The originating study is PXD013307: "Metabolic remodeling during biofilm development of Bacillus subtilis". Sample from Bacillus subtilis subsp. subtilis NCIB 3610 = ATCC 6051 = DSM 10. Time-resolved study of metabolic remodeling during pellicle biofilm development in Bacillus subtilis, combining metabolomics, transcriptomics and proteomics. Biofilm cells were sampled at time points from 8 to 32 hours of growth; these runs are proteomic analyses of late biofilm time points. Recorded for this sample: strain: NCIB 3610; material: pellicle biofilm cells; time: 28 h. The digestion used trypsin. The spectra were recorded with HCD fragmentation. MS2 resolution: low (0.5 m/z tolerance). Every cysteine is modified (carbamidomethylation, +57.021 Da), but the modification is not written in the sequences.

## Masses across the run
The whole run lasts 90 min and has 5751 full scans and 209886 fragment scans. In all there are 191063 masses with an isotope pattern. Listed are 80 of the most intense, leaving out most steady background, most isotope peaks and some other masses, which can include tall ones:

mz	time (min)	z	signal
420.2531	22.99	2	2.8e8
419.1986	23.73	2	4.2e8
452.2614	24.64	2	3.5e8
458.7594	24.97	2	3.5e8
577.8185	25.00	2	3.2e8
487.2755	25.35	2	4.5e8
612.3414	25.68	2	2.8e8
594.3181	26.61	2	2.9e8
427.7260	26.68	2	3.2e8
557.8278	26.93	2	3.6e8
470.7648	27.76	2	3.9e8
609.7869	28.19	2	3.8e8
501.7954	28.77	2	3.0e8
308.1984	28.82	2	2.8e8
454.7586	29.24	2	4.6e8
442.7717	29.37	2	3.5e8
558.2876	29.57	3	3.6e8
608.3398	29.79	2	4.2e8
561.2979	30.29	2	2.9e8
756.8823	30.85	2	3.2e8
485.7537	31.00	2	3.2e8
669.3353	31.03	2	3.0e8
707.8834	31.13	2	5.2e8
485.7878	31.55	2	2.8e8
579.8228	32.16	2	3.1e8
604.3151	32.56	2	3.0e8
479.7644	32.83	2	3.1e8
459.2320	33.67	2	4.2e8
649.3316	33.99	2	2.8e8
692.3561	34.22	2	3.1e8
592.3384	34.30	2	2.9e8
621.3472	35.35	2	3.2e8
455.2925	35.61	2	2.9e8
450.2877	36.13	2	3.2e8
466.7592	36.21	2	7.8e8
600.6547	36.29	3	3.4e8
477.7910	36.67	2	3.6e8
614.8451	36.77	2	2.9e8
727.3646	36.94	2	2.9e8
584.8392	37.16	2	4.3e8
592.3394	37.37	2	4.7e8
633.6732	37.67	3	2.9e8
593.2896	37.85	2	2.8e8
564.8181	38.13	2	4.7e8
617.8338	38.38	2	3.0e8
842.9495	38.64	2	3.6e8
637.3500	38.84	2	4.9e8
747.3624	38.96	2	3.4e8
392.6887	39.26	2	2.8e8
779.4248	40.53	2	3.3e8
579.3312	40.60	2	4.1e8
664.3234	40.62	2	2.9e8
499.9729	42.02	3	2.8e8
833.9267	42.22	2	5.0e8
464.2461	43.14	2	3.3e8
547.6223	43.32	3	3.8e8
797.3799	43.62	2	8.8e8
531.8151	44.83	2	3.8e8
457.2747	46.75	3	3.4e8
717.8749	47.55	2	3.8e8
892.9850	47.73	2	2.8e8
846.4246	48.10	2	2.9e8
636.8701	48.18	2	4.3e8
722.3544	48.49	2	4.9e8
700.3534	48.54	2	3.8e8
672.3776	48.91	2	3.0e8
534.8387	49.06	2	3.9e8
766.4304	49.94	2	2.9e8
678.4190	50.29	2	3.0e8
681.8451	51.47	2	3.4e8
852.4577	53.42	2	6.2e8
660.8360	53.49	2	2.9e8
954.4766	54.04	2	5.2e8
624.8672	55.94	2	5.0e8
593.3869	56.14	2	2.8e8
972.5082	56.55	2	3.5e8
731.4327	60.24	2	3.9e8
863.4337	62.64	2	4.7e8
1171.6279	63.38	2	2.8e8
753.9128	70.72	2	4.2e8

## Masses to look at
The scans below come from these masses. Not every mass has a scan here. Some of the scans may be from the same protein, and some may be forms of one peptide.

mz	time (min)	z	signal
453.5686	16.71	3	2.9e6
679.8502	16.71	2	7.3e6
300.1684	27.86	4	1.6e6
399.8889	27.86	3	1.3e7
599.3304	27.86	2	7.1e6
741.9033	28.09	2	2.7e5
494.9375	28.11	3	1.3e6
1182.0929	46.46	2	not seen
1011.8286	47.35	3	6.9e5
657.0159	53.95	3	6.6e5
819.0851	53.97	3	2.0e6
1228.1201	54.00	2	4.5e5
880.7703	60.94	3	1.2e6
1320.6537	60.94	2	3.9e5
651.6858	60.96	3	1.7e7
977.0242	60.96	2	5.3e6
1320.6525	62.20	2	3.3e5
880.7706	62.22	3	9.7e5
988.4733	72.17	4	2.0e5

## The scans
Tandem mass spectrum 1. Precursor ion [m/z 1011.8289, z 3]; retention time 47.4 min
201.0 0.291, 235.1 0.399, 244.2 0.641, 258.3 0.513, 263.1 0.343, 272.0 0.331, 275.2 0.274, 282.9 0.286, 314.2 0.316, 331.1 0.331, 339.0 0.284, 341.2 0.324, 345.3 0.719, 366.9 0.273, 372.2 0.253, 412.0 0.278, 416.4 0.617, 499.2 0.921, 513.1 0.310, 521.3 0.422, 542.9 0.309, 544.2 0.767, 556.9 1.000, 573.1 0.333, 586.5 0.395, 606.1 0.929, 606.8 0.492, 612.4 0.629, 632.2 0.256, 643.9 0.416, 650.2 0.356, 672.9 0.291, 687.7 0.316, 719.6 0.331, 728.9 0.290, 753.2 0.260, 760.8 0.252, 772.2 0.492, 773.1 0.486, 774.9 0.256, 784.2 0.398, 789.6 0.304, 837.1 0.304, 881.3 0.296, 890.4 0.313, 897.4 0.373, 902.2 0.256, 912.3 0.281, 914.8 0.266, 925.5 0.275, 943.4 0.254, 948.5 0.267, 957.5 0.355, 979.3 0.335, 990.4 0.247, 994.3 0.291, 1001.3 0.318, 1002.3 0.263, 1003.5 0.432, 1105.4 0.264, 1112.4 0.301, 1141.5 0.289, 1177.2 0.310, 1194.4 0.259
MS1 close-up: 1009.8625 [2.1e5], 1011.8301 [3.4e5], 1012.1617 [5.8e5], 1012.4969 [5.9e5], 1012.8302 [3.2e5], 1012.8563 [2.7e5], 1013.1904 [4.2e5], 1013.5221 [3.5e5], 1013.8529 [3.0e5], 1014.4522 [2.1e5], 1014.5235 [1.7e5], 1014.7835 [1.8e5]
Fragment ions:
| m/z | ion |
|---|---|
| 331.1 | b3 |
| 345.3 | y3 |
| 416.4 | y4 |
| 521.3 | b9^2+ |
| 544.2 | y5 |
| 556.9 | b10^2+ |
| 687.7 | b12^2+ |
| 772.2 | y7 |
| 912.3 | b8 |
| 1001.3 | y9 |
| 1112.4 | b10 |
| 1194.4 | b11-17 |
Call: SNEPDKQIEAVYVVTDEDTQEVQAGLR, 99%
Protein: Probable cytosol aminopeptidase (pepA, O32106)

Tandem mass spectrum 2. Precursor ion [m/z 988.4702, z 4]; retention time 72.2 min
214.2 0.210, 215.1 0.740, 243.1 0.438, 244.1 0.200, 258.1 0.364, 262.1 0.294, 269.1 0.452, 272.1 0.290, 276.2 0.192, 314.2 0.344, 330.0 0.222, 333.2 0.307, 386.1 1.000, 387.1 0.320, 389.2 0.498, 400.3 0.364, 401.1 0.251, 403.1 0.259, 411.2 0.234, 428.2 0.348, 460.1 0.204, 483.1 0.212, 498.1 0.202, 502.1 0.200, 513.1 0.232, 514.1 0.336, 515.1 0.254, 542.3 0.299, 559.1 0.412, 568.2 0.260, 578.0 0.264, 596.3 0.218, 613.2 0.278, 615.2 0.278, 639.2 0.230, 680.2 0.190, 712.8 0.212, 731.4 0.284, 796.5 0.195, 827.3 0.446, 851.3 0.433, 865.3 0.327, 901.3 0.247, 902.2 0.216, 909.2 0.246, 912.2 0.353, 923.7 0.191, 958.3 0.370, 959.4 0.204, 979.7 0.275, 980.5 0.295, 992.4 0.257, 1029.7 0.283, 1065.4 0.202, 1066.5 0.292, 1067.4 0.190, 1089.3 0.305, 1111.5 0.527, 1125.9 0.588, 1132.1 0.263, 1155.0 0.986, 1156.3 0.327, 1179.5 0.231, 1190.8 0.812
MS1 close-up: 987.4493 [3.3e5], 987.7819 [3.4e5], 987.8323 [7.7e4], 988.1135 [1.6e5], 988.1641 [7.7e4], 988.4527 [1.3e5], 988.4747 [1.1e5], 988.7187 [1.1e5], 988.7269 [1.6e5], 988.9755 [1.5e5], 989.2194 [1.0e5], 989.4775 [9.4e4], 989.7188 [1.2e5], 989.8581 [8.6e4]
Fragment ions:
| m/z | ion |
|---|---|
| 215.1 | b2 |
| 276.2 | y2 |
| 314.2 | b3 |
| 389.2 | y3 |
| 411.2 | b4-17 |
| 428.2 | b4 |
| 502.1 | y4 |
| 542.3 | b5-17 |
| 559.1 | b5 |
| 639.2 | b6-17 |
| 827.3 | b8 |
| 958.3 | b9 |
| 959.4 | b9 isotope |
| 1029.7 | y17^2+ |
| 1155.0 | y19^2+ |
Call: TLVNMPGNMLTATDLASYAEELAAKYDFECEILEK, 90%
Protein: Probable cytosol aminopeptidase (pepA, O32106)

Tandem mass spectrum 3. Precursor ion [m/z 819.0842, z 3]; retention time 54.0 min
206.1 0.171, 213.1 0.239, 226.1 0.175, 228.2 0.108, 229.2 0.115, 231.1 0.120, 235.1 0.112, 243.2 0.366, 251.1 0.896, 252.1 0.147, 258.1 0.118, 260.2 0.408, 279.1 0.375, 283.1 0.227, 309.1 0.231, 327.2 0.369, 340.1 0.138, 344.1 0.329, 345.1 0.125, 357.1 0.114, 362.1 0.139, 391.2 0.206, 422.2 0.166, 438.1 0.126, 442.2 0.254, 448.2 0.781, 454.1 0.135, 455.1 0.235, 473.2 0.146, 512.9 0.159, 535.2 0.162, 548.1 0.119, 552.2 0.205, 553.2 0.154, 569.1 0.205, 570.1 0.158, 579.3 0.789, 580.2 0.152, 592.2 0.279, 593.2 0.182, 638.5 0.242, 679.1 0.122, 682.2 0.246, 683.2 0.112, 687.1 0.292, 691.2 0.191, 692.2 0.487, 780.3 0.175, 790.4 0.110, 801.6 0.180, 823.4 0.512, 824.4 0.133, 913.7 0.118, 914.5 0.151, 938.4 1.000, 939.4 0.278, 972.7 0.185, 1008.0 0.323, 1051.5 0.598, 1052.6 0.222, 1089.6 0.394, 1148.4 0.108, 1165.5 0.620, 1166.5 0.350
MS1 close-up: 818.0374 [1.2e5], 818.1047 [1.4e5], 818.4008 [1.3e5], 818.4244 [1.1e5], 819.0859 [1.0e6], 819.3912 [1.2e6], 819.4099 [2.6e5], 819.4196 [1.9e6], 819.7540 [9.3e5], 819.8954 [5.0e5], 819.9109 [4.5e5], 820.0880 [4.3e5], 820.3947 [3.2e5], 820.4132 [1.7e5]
Fragment ions:
| m/z | ion |
|---|---|
| 251.1 | a2 |
| 258.1 | y2-17 |
| 279.1 | b2 |
| 422.2 | y3 |
| 442.2 | b3 |
| 535.2 | y4 |
| 592.2 | y5 |
| 691.2 | y6 |
| 790.4 | y7 |
| 938.4 | b8-17 |
| 939.4 | b8-17 isotope |
| 1008.0 | y18^2+ |
Call: MFYAVQQSEHTETLVVGLFQK, 90%
Protein: Probable cytosol aminopeptidase (pepA, O32106)

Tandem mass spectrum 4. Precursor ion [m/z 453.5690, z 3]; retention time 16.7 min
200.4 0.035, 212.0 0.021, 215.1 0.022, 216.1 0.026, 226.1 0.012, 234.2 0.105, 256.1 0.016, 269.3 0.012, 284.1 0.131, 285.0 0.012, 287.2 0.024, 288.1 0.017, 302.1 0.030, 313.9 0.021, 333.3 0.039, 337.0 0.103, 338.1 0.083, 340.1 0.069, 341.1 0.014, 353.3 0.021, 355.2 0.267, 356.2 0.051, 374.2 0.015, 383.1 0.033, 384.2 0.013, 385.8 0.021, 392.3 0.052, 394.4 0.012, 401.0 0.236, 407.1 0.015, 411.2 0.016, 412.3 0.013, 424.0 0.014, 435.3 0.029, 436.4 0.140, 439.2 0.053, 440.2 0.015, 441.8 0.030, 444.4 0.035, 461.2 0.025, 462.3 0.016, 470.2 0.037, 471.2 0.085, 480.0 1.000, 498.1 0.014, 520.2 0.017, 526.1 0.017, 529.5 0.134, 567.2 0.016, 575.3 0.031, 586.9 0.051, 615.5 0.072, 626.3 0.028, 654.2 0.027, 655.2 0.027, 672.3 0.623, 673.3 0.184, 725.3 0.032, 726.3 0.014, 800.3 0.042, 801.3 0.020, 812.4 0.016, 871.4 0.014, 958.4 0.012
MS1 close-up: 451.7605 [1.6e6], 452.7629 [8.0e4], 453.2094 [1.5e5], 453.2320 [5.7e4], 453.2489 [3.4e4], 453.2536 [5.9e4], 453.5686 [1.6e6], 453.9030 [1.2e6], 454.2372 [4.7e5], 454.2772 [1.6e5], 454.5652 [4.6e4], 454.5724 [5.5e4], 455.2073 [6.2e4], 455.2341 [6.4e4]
Fragment ions:
| m/z | ion |
|---|---|
| 216.1 | y2-18 |
| 234.2 | y2 |
| 284.1 | b3-18 |
| 302.1 | b3 |
| 333.3 | y3 |
| 337.0 | y6^2+ |
| 383.1 | b4-18 |
| 401.0 | b4 or y7^2+ |
| 436.4 | y8^2+ |
| 461.2 | y4 |
| 470.2 | b5-18 |
| 480.0 | y9^2+ |
| 529.5 | y10^2+ |
| 575.3 | y5 |
| 586.9 | y11^2+ |
| 615.5 | y12^2+ |
| 672.3 | y6 |
| 673.3 | y6 isotope |
| 800.3 | y7 |
| 801.3 | y7 isotope |
Call: EGDVSAKPNQVSK, 99%
Protein: Probable cytosol aminopeptidase (pepA, O32106)

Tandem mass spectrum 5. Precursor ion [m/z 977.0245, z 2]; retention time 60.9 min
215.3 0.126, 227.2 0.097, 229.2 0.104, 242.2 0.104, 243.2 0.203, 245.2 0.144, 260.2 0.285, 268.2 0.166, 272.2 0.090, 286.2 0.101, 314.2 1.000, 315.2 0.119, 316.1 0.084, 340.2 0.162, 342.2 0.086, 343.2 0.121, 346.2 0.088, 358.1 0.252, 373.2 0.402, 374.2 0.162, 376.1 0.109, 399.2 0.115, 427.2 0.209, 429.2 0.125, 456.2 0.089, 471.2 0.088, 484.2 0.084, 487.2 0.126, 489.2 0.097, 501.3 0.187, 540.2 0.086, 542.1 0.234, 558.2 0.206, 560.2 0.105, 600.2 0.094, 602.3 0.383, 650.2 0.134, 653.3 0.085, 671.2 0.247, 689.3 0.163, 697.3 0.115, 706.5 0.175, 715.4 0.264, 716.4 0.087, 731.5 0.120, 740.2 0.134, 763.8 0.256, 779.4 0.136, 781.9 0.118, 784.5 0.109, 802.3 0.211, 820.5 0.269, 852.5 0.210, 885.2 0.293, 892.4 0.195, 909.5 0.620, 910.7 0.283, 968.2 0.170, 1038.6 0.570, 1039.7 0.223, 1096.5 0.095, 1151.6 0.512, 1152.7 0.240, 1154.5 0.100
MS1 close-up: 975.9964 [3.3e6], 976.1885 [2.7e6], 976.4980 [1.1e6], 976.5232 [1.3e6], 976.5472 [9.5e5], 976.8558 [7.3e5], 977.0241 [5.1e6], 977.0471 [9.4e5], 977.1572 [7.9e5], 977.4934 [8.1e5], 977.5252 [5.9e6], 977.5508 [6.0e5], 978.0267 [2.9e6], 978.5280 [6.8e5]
Fragment ions:
| m/z | ion |
|---|---|
| 260.2 | y2 |
| 286.2 | a3 |
| 314.2 | b3 |
| 373.2 | y3 |
| 399.2 | a4 |
| 427.2 | b4 |
| 501.3 | y4 |
| 542.1 | b5 |
| 602.3 | y5 |
| 653.3 | b6-18 |
| 671.2 | b6 |
| 706.5 | y12^2+ |
| 715.4 | y6 |
| 716.4 | y6 isotope |
| 763.8 | y13^2+ |
| 802.3 | b7 |
| 820.5 | y14^2+ |
| 852.5 | y7 |
| 909.5 | y8 |
| 968.2 | prec-18^2+ |
| 1038.6 | y9 |
| 1039.7 | y9 isotope |
| 1151.6 | y10 |
| 1152.7 | y10 isotope |
Call: ALEIDEMLEGHLTQLLK, 99%
Protein: Probable cytosol aminopeptidase (pepA, O32106)

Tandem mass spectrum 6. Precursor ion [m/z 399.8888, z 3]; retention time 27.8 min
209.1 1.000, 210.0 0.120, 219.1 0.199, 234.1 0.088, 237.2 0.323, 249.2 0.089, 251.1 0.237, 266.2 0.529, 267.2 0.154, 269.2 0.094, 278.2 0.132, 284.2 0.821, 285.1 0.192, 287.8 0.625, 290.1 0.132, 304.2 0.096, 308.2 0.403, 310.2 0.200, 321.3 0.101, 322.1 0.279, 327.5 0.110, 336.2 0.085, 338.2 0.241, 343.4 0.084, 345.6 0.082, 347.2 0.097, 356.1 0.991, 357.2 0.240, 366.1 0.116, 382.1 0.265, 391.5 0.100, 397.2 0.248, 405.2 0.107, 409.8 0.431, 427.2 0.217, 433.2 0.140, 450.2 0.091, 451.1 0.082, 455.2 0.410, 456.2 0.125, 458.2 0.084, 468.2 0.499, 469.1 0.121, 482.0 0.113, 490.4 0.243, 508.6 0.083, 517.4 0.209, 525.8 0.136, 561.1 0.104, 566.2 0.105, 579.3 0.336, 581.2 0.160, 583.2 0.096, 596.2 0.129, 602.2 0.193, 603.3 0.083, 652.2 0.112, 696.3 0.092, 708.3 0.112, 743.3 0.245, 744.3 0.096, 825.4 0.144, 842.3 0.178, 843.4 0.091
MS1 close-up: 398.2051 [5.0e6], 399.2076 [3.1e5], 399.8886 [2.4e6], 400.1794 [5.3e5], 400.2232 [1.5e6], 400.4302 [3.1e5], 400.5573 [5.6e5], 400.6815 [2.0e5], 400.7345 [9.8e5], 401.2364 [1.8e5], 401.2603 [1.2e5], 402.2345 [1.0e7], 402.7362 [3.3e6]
Fragment ions:
| m/z | ion |
|---|---|
| 219.1 | b2 |
| 266.2 | y2-18 |
| 284.2 | y2 |
| 356.1 | b3 |
| 357.2 | b3 isotope |
| 397.2 | y3 |
| 427.2 | a4 |
| 455.2 | b4 |
| 456.2 | b4 isotope |
| 468.2 | y4 |
| 469.1 | y4 isotope |
| 490.4 | y8^2+ |
| 525.8 | y9^2+ |
| 596.2 | y5 |
| 602.2 | b5 |
| 603.3 | b5 isotope |
| 743.3 | y6 |
| 744.3 | y6 isotope |
Call: FAHVFQAIHK, 99%
Protein: Probable cytosol aminopeptidase (pepA, O32106)

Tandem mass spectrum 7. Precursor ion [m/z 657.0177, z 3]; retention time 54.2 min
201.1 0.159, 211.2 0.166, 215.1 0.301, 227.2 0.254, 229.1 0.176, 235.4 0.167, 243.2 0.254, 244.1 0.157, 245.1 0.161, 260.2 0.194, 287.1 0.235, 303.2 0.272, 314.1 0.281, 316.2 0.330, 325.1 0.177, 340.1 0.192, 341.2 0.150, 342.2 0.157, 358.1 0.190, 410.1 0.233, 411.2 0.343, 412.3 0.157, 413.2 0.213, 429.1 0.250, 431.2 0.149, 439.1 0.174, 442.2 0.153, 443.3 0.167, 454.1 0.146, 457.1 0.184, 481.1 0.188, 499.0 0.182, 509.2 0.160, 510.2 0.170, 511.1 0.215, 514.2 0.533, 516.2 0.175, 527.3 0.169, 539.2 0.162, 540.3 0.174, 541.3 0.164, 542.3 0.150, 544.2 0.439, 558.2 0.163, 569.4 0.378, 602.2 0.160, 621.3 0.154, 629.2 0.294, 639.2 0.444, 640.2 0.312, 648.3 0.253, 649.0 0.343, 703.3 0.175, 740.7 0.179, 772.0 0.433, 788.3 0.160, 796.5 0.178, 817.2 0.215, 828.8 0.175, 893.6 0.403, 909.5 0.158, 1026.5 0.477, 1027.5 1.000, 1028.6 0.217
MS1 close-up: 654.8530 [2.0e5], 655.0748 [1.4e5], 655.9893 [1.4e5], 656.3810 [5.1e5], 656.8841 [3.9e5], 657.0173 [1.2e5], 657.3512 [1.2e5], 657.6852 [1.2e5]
Against scan 5, the neutral mass is about 16.00 Da heavier. Shared peaks include that scan's b3, y2, y5 and y8. Shifted by that mass, divided by the ion's charge: that scan's y13^2+ to 772.0, y14^2+ to 828.8.
Fragment ions:
| m/z | ion |
|---|---|
| 243.2 | y2-17 |
| 260.2 | y2 |
| 314.1 | b3 |
| 602.2 | y5 |
| 772.0 | y13^2+ |
| 828.8 | y14^2+ |
| 909.5 | y8 |
Call: ALEIDEM[Oxidation]LEGHLTQLLK, 90%
Protein: Probable cytosol aminopeptidase (pepA, O32106)

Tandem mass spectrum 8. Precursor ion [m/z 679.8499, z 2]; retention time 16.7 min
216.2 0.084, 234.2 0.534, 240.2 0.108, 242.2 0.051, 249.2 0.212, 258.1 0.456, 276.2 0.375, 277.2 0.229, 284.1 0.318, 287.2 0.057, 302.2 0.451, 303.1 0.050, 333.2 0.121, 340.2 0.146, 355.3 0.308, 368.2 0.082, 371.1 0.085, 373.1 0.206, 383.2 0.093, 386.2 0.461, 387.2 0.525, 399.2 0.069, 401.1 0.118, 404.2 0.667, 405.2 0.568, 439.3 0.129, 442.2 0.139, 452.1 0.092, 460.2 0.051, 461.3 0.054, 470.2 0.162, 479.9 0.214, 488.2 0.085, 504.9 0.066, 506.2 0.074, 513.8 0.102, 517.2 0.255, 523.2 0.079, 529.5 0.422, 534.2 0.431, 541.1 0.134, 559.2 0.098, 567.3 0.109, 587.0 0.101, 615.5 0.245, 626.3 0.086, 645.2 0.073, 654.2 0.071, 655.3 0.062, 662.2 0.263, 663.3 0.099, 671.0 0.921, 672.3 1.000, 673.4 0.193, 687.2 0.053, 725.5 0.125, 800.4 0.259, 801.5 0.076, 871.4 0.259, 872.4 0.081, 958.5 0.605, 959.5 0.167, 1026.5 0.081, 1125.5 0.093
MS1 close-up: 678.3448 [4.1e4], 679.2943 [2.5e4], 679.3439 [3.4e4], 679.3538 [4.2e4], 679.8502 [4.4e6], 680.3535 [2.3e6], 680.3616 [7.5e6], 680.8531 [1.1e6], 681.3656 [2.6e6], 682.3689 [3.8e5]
Same neutral mass as scan 4, at another charge and at about the same time. Shared peaks include scan 4's y3, y4, y6, y7, y9^2+, y10^2+, y11^2+ and y12^2+.
Fragment ions:
| m/z | ion |
|---|---|
| 216.2 | y2-18 |
| 234.2 | y2 |
| 284.1 | b3-18 |
| 302.2 | b3 |
| 333.2 | y3 |
| 373.1 | a4 |
| 383.2 | b4-18 |
| 401.1 | b4 |
| 460.2 | a5 |
| 461.3 | y4 |
| 470.2 | b5-18 |
| 479.9 | y9^2+ |
| 488.2 | b5 |
| 513.8 | b10^2+ |
| 529.5 | y10^2+ |
| 559.2 | b6 |
| 587.0 | y11^2+ |
| 615.5 | y12^2+ |
| 654.2 | y6-18 |
| 671.0 | prec-18^2+ |
| 672.3 | y6 |
| 673.4 | y6 isotope |
| 687.2 | b7 |
| 800.4 | y7 |
| 801.5 | y7 isotope |
| 871.4 | y8 |
| 872.4 | y8 isotope |
| 958.5 | y9 |
| 959.5 | y9 isotope |
| 1026.5 | b10 |
| 1125.5 | b11 |
Call: EGDVSAKPNQVSK, 99%
Protein: Probable cytosol aminopeptidase (pepA, O32106)

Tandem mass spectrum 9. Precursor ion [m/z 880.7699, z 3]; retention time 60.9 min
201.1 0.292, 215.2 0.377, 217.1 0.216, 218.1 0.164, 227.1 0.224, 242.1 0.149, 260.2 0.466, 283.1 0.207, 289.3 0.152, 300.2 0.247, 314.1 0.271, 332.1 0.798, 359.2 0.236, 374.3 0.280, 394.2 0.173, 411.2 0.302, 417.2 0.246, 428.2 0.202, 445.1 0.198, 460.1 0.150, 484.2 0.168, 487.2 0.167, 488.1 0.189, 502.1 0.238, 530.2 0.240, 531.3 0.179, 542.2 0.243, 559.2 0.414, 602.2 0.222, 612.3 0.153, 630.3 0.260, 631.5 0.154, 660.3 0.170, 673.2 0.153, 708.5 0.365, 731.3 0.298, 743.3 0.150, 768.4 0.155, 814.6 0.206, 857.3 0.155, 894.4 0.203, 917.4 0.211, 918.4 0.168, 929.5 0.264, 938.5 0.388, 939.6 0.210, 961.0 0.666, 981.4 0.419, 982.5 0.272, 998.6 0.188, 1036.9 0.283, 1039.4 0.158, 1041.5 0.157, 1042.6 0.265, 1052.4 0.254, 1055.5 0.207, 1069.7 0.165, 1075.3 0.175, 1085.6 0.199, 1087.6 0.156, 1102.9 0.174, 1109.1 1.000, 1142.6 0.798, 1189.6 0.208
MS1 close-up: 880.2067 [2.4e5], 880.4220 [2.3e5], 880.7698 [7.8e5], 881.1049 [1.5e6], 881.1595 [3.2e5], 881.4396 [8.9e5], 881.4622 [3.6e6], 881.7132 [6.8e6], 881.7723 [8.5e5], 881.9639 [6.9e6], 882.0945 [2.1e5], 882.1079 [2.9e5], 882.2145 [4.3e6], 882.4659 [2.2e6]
Compared with scan 2, the neutral mass is about 1310.56 Da lighter. Shared peaks include scan 2's b2, b3, b4 and b5.
Fragment ions:
| m/z | ion |
|---|---|
| 215.2 | b2 |
| 218.1 | y2 |
| 289.3 | y3 |
| 314.1 | b3 |
| 428.2 | b4 |
| 542.2 | b5-17 |
| 559.2 | b5 |
| 630.3 | b12^2+ |
| 660.3 | y6 |
| 731.3 | y7 |
| 894.4 | y8 |
| 981.4 | y9 |
| 982.5 | y9 isotope |
| 1041.5 | y20^2+ |
| 1052.4 | y10 |
| 1055.5 | b20^2+ |
| 1087.6 | b10 |
Call: TLVNMPGNM[Oxidation]LTATDLASYAEELAAK, 98%
Protein: Probable cytosol aminopeptidase (pepA, O32106)

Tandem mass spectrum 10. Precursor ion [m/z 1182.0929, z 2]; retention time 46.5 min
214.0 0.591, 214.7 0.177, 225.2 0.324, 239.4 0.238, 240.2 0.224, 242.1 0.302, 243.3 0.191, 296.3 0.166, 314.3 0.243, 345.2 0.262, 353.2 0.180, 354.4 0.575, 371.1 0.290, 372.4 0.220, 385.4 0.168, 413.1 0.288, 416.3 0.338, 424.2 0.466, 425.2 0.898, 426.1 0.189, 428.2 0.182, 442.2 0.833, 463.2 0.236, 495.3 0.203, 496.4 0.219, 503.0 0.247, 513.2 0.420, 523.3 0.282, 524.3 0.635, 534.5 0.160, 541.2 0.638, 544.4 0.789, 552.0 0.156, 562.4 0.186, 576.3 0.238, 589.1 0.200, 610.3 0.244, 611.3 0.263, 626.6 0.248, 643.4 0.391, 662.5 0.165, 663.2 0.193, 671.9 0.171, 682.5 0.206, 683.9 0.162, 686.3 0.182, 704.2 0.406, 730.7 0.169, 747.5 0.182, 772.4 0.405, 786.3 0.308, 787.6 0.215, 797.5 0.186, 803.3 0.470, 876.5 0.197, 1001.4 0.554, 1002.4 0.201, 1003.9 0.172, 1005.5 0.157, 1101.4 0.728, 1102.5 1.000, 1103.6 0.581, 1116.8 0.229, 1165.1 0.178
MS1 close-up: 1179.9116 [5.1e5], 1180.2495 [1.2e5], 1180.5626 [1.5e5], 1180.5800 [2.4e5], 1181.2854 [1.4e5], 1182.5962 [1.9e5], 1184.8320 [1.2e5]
Relative to scan 1, this peptide measures about 670.29 Da lighter. Recurring here: that scan's y3, y4, y5, y7 and y9. Moved by the same mass: scan 1's b8 to 242.1 (b2 here), b10 to 442.2 (b4 here).
Fragment ions:
| m/z | ion |
|---|---|
| 214.0 | a2 |
| 242.1 | b2 |
| 345.2 | y3 |
| 353.2 | b3-18 |
| 371.1 | b3 |
| 416.3 | y4 |
| 424.2 | b4-18 |
| 425.2 | b4-17 |
| 426.1 | b4-17 isotope |
| 442.2 | b4 |
| 513.2 | a5 |
| 523.3 | b5-18 |
| 541.2 | b5 |
| 544.4 | y5 |
| 643.4 | y6 |
| 686.3 | b6-18 |
| 704.2 | b6 |
| 772.4 | y7 |
| 786.3 | b7-17 |
| 803.3 | b7 |
| 1001.4 | y9 |
| 1002.4 | y9 isotope |
Call: QIEAVYVVTDEDTQEVQAGLR, 99%
Protein: Probable cytosol aminopeptidase (pepA, O32106)

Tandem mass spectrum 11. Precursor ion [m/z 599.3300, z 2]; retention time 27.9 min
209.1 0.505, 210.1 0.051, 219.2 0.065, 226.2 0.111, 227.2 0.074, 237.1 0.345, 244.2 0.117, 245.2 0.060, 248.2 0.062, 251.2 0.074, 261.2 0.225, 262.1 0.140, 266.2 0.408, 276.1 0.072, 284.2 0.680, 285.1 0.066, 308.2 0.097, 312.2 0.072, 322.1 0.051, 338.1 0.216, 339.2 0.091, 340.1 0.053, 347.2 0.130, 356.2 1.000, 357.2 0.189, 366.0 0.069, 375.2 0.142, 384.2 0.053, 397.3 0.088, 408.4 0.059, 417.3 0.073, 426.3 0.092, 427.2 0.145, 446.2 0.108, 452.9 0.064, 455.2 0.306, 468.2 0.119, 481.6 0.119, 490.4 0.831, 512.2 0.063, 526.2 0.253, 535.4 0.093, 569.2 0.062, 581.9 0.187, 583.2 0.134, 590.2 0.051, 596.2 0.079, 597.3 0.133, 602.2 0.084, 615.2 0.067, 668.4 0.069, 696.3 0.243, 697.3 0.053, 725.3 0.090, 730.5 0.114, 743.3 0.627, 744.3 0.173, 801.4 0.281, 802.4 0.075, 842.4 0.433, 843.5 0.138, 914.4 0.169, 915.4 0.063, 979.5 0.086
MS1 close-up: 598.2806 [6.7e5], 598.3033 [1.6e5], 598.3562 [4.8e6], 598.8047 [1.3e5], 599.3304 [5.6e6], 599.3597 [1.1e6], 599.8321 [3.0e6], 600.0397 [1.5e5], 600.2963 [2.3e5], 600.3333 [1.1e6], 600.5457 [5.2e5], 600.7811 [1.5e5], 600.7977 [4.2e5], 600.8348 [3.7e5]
Same neutral mass as scan 6, at another charge and at about the same time. Recurring here: scan 6's b4, b5, y2, y3, y4, y5, y6 and y8^2+.
Fragment ions:
| m/z | ion |
|---|---|
| 219.2 | b2 |
| 266.2 | y2-18 |
| 284.2 | y2 |
| 338.1 | b3-18 |
| 356.2 | b3 |
| 357.2 | b3 isotope |
| 397.3 | y3 |
| 427.2 | a4 |
| 455.2 | b4 |
| 468.2 | y4 |
| 490.4 | y8^2+ |
| 596.2 | y5 |
| 602.2 | b5 |
| 743.3 | y6 |
| 744.3 | y6 isotope |
| 801.4 | b7 |
| 802.4 | b7 isotope |
| 842.4 | y7 |
| 843.5 | y7 isotope |
| 914.4 | b8 |
| 915.4 | b8 isotope |
| 979.5 | y8 |
Call: FAHVFQAIHK, 99%
Protein: Probable cytosol aminopeptidase (pepA, O32106)

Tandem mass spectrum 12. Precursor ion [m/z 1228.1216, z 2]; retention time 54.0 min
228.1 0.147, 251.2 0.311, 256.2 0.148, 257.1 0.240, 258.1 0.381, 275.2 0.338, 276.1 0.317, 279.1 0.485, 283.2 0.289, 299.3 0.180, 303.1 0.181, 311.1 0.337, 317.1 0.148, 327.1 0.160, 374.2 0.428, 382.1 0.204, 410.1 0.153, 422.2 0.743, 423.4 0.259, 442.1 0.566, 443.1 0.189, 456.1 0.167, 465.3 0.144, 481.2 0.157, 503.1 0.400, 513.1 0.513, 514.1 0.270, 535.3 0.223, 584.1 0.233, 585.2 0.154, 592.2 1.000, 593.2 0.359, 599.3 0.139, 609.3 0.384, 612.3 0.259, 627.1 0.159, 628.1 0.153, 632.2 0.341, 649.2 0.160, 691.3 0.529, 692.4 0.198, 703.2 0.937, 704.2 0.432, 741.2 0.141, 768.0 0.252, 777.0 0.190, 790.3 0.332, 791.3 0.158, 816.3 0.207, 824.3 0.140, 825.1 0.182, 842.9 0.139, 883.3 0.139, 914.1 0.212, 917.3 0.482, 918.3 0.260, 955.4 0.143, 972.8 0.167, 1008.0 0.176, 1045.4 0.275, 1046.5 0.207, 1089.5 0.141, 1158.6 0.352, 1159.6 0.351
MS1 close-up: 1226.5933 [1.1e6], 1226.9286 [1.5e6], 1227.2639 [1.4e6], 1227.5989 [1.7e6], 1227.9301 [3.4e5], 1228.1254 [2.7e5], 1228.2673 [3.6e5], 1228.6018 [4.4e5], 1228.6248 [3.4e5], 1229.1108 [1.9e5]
Same neutral mass as scan 3, at another charge and at about the same time. Shared peaks include scan 3's b2, b3, y3, y4, y5, y6 and y7.
Fragment ions:
| m/z | ion |
|---|---|
| 251.2 | a2 |
| 257.1 | y2-18 |
| 275.2 | y2 |
| 279.1 | b2 |
| 422.2 | y3 |
| 442.1 | b3 |
| 443.1 | b3 isotope |
| 513.1 | b4 |
| 535.3 | y4 |
| 592.2 | y5 |
| 593.2 | y5 isotope |
| 612.3 | b5 |
| 691.3 | y6 |
| 692.4 | y6 isotope |
| 790.3 | y7 |
| 791.3 | y7 isotope |
| 955.4 | b8 |
Call: MFYAVQQSEHTETLVVGLFQK, 99%
Protein: Probable cytosol aminopeptidase (pepA, O32106)

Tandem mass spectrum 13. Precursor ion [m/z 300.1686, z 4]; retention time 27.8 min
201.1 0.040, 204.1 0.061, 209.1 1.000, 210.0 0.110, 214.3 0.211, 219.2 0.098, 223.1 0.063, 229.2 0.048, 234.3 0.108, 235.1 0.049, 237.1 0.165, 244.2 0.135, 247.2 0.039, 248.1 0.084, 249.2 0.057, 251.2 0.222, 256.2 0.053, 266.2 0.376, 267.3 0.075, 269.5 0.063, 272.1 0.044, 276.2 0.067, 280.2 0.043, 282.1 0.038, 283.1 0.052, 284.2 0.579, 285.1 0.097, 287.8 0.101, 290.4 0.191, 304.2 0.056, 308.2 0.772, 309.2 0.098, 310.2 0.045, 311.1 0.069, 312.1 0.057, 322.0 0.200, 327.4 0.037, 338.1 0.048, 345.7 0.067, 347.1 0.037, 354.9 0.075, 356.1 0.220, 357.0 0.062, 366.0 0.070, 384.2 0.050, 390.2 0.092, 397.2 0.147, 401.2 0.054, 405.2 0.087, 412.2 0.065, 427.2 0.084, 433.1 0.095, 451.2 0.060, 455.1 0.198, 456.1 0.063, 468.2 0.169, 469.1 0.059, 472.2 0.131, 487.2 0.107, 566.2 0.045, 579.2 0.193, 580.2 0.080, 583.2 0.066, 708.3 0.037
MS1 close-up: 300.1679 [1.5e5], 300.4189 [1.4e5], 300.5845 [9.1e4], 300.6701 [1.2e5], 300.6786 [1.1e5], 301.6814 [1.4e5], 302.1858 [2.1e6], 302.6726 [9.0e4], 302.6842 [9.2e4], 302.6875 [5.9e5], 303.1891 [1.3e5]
Same neutral mass as scan 11, in a different charge state and at about the same time. Shared peaks include that scan's b2, b3, b4, y2, y3 and y4.
Fragment ions:
| m/z | ion |
|---|---|
| 219.2 | b2 |
| 266.2 | y2-18 |
| 284.2 | y2 |
| 338.1 | b3-18 |
| 356.1 | b3 |
| 357.0 | b3 isotope |
| 397.2 | y3 |
| 401.2 | b7^2+ |
| 427.2 | a4 |
| 451.2 | y4-17 |
| 455.1 | b4 |
| 456.1 | b4 isotope |
| 468.2 | y4 |
| 469.1 | y4 isotope |
Call: FAHVFQAIHK, 98%
Protein: Probable cytosol aminopeptidase (pepA, O32106)

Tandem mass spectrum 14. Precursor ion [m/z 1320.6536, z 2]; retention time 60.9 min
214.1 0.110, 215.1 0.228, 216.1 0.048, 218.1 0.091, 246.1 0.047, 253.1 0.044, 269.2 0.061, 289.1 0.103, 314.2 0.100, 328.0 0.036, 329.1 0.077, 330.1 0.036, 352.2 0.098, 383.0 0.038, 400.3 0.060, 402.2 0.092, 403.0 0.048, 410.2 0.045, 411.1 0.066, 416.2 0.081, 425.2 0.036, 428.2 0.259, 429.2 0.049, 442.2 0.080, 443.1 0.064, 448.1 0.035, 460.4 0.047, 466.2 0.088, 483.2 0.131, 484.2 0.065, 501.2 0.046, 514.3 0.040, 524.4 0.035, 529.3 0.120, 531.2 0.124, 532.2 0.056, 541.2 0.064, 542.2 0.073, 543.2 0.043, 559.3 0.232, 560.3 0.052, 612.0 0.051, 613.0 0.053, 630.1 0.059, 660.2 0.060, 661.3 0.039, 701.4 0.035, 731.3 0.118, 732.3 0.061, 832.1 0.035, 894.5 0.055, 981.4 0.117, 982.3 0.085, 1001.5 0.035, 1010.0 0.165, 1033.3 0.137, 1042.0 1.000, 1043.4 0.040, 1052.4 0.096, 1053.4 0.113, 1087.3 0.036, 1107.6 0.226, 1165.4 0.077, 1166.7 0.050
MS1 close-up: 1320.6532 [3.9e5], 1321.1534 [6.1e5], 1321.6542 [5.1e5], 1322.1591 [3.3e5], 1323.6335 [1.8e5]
Same neutral mass as scan 9, at another charge and at about the same time. The peaks in common include scan 9's y2, y3, y6, y7, y8, y9, y10 and y20^2+.
Fragment ions:
| m/z | ion |
|---|---|
| 215.1 | b2 |
| 218.1 | y2 |
| 289.1 | y3 |
| 314.2 | b3 |
| 400.3 | a4 |
| 402.2 | y4 |
| 410.2 | b4-18 |
| 411.1 | b4-17 |
| 428.2 | b4 |
| 429.2 | b4 isotope |
| 514.3 | y5-17 |
| 531.2 | y5 or a5 |
| 541.2 | b5-18 |
| 542.2 | b5-17 |
| 559.3 | b5 |
| 560.3 | b5 isotope |
| 660.2 | y6 |
| 731.3 | y7 |
| 732.3 | y7 isotope |
| 894.5 | y8 |
| 981.4 | y9 |
| 982.3 | y9 isotope |
| 1042.0 | y20^2+ |
| 1052.4 | y10 |
| 1087.3 | b10 |
| 1165.4 | y11 |
Call: TLVNMPGNM[Oxidation]LTATDLASYAEELAAK, 99%
Protein: Probable cytosol aminopeptidase (pepA, O32106)

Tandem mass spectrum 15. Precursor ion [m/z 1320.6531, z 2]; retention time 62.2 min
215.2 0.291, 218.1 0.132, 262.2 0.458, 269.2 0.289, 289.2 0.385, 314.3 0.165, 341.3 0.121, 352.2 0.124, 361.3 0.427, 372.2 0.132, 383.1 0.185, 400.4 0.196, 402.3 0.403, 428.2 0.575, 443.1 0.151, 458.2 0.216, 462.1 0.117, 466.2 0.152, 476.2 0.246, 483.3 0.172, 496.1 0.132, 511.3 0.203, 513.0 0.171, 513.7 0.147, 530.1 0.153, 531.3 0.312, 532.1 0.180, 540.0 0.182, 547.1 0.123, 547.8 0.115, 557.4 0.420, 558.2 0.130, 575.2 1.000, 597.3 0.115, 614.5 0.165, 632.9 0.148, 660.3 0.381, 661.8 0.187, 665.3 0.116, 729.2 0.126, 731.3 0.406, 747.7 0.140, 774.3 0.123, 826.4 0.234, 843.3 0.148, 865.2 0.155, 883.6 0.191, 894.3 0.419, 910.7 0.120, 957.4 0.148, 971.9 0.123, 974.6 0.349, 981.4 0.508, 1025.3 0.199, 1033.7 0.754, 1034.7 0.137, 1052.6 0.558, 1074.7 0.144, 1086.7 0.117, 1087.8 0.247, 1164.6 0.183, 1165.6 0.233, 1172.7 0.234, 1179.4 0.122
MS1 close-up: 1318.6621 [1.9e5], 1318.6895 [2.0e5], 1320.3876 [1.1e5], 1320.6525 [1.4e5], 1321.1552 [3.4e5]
The same precursor as scan 14. A modification may sit on another residue here, which would move the fragments between the two sites. Shared peaks include that scan's y3, y4, y6, y7, y8, y9, y10 and y11.
Fragment ions:
| m/z | ion |
|---|---|
| 215.2 | b2 |
| 218.1 | y2 |
| 289.2 | y3 |
| 314.3 | b3 |
| 402.3 | y4 |
| 428.2 | b4 |
| 531.3 | y5 |
| 557.4 | b5-18 |
| 575.2 | b5 |
| 660.3 | y6 |
| 731.3 | y7 |
| 826.4 | b8-17 |
| 843.3 | b8 |
| 894.3 | y8 |
| 957.4 | b9-17 |
| 974.6 | b9 |
| 981.4 | y9 |
| 1033.7 | y20^2+ |
| 1052.6 | y10 |
| 1165.6 | y11 |
Call: TLVNM[Oxidation]PGNMLTATDLASYAEELAAK, 99%
Protein: Probable cytosol aminopeptidase (pepA, O32106)

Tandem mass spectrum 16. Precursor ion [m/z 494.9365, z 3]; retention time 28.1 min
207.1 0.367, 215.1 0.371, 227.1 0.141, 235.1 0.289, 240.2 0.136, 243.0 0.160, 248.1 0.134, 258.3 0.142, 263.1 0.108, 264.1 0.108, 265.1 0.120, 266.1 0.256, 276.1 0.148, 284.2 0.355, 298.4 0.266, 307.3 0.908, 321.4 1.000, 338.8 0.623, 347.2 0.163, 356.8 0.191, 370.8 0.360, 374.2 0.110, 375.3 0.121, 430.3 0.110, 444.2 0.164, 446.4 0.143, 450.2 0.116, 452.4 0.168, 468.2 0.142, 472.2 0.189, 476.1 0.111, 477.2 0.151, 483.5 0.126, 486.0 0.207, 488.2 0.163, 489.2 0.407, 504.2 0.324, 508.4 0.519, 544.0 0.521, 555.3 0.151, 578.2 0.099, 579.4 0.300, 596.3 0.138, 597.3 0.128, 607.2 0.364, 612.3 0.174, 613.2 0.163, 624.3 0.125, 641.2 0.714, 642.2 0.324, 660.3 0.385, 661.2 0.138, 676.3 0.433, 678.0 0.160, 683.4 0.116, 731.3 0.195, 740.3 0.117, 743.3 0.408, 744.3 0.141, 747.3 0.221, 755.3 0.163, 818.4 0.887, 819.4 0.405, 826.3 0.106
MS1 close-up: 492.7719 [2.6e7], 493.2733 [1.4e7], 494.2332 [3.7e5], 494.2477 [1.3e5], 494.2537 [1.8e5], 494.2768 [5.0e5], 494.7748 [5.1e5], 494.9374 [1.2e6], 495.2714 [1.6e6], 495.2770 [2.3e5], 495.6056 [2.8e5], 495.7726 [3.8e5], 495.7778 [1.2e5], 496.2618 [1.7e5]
Compared with scan 11, the neutral mass is about 285.14 Da heavier. Shared peaks include scan 11's y2, y4, y5 and y6. Shifted by that mass: that scan's b2 to 504.2 (b4 here), b3 to 641.2 (b5 here), b4 to 740.3 (b6 here).
Fragment ions:
| m/z | ion |
|---|---|
| 284.2 | y2 |
| 321.4 | b5^2+ |
| 370.8 | b6^2+ |
| 444.2 | b7^2+ |
| 450.2 | y4-18 |
| 468.2 | y4 |
| 489.2 | prec-18^3+ |
| 504.2 | b4 |
| 508.4 | b8^2+ |
| 544.0 | b9^2+ |
| 596.3 | y5 |
| 641.2 | b5 |
| 642.2 | b5 isotope |
| 740.3 | b6 |
| 743.3 | y6 |
| 744.3 | y6 isotope |
Call: ERFAHVFQAIHK, 99%
Protein: Probable cytosol aminopeptidase (pepA, O32106)

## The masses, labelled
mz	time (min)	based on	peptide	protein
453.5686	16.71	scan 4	EGDVSAKPNQVSK	pepA
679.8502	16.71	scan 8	EGDVSAKPNQVSK	pepA
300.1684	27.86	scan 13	FAHVFQAIHK	pepA
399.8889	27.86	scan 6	FAHVFQAIHK	pepA
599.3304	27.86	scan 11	FAHVFQAIHK	pepA
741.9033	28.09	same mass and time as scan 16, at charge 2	ERFAHVFQAIHK	pepA
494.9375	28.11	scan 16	ERFAHVFQAIHK	pepA
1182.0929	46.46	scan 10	QIEAVYVVTDEDTQEVQAGLR	pepA
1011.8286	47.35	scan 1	SNEPDKQIEAVYVVTDEDTQEVQAGLR	pepA
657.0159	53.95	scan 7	ALEIDEM[Oxidation]LEGHLTQLLK	pepA
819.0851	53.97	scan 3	MFYAVQQSEHTETLVVGLFQK	pepA
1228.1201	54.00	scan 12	MFYAVQQSEHTETLVVGLFQK	pepA
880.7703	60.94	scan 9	TLVNMPGNM[Oxidation]LTATDLASYAEELAAK	pepA
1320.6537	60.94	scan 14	TLVNMPGNM[Oxidation]LTATDLASYAEELAAK	pepA
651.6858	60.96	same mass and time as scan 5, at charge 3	ALEIDEMLEGHLTQLLK	pepA
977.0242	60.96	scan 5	ALEIDEMLEGHLTQLLK	pepA
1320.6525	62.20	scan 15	TLVNM[Oxidation]PGNMLTATDLASYAEELAAK	pepA
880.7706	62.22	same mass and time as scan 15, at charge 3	TLVNM[Oxidation]PGNMLTATDLASYAEELAAK	pepA
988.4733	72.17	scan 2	TLVNMPGNMLTATDLASYAEELAAKYDFECEILEK	pepA

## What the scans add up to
- Scans 1, 2, 3, 4, 5, 6, 7, 8, 9, 10, 11, 12, 13, 14, 15 and 16: 9 peptides of Probable cytosol aminopeptidase (pepA, O32106). These scans cover residues 1-21, 28-57, 87-98, 143-169 and 183-217 of its 500 residues.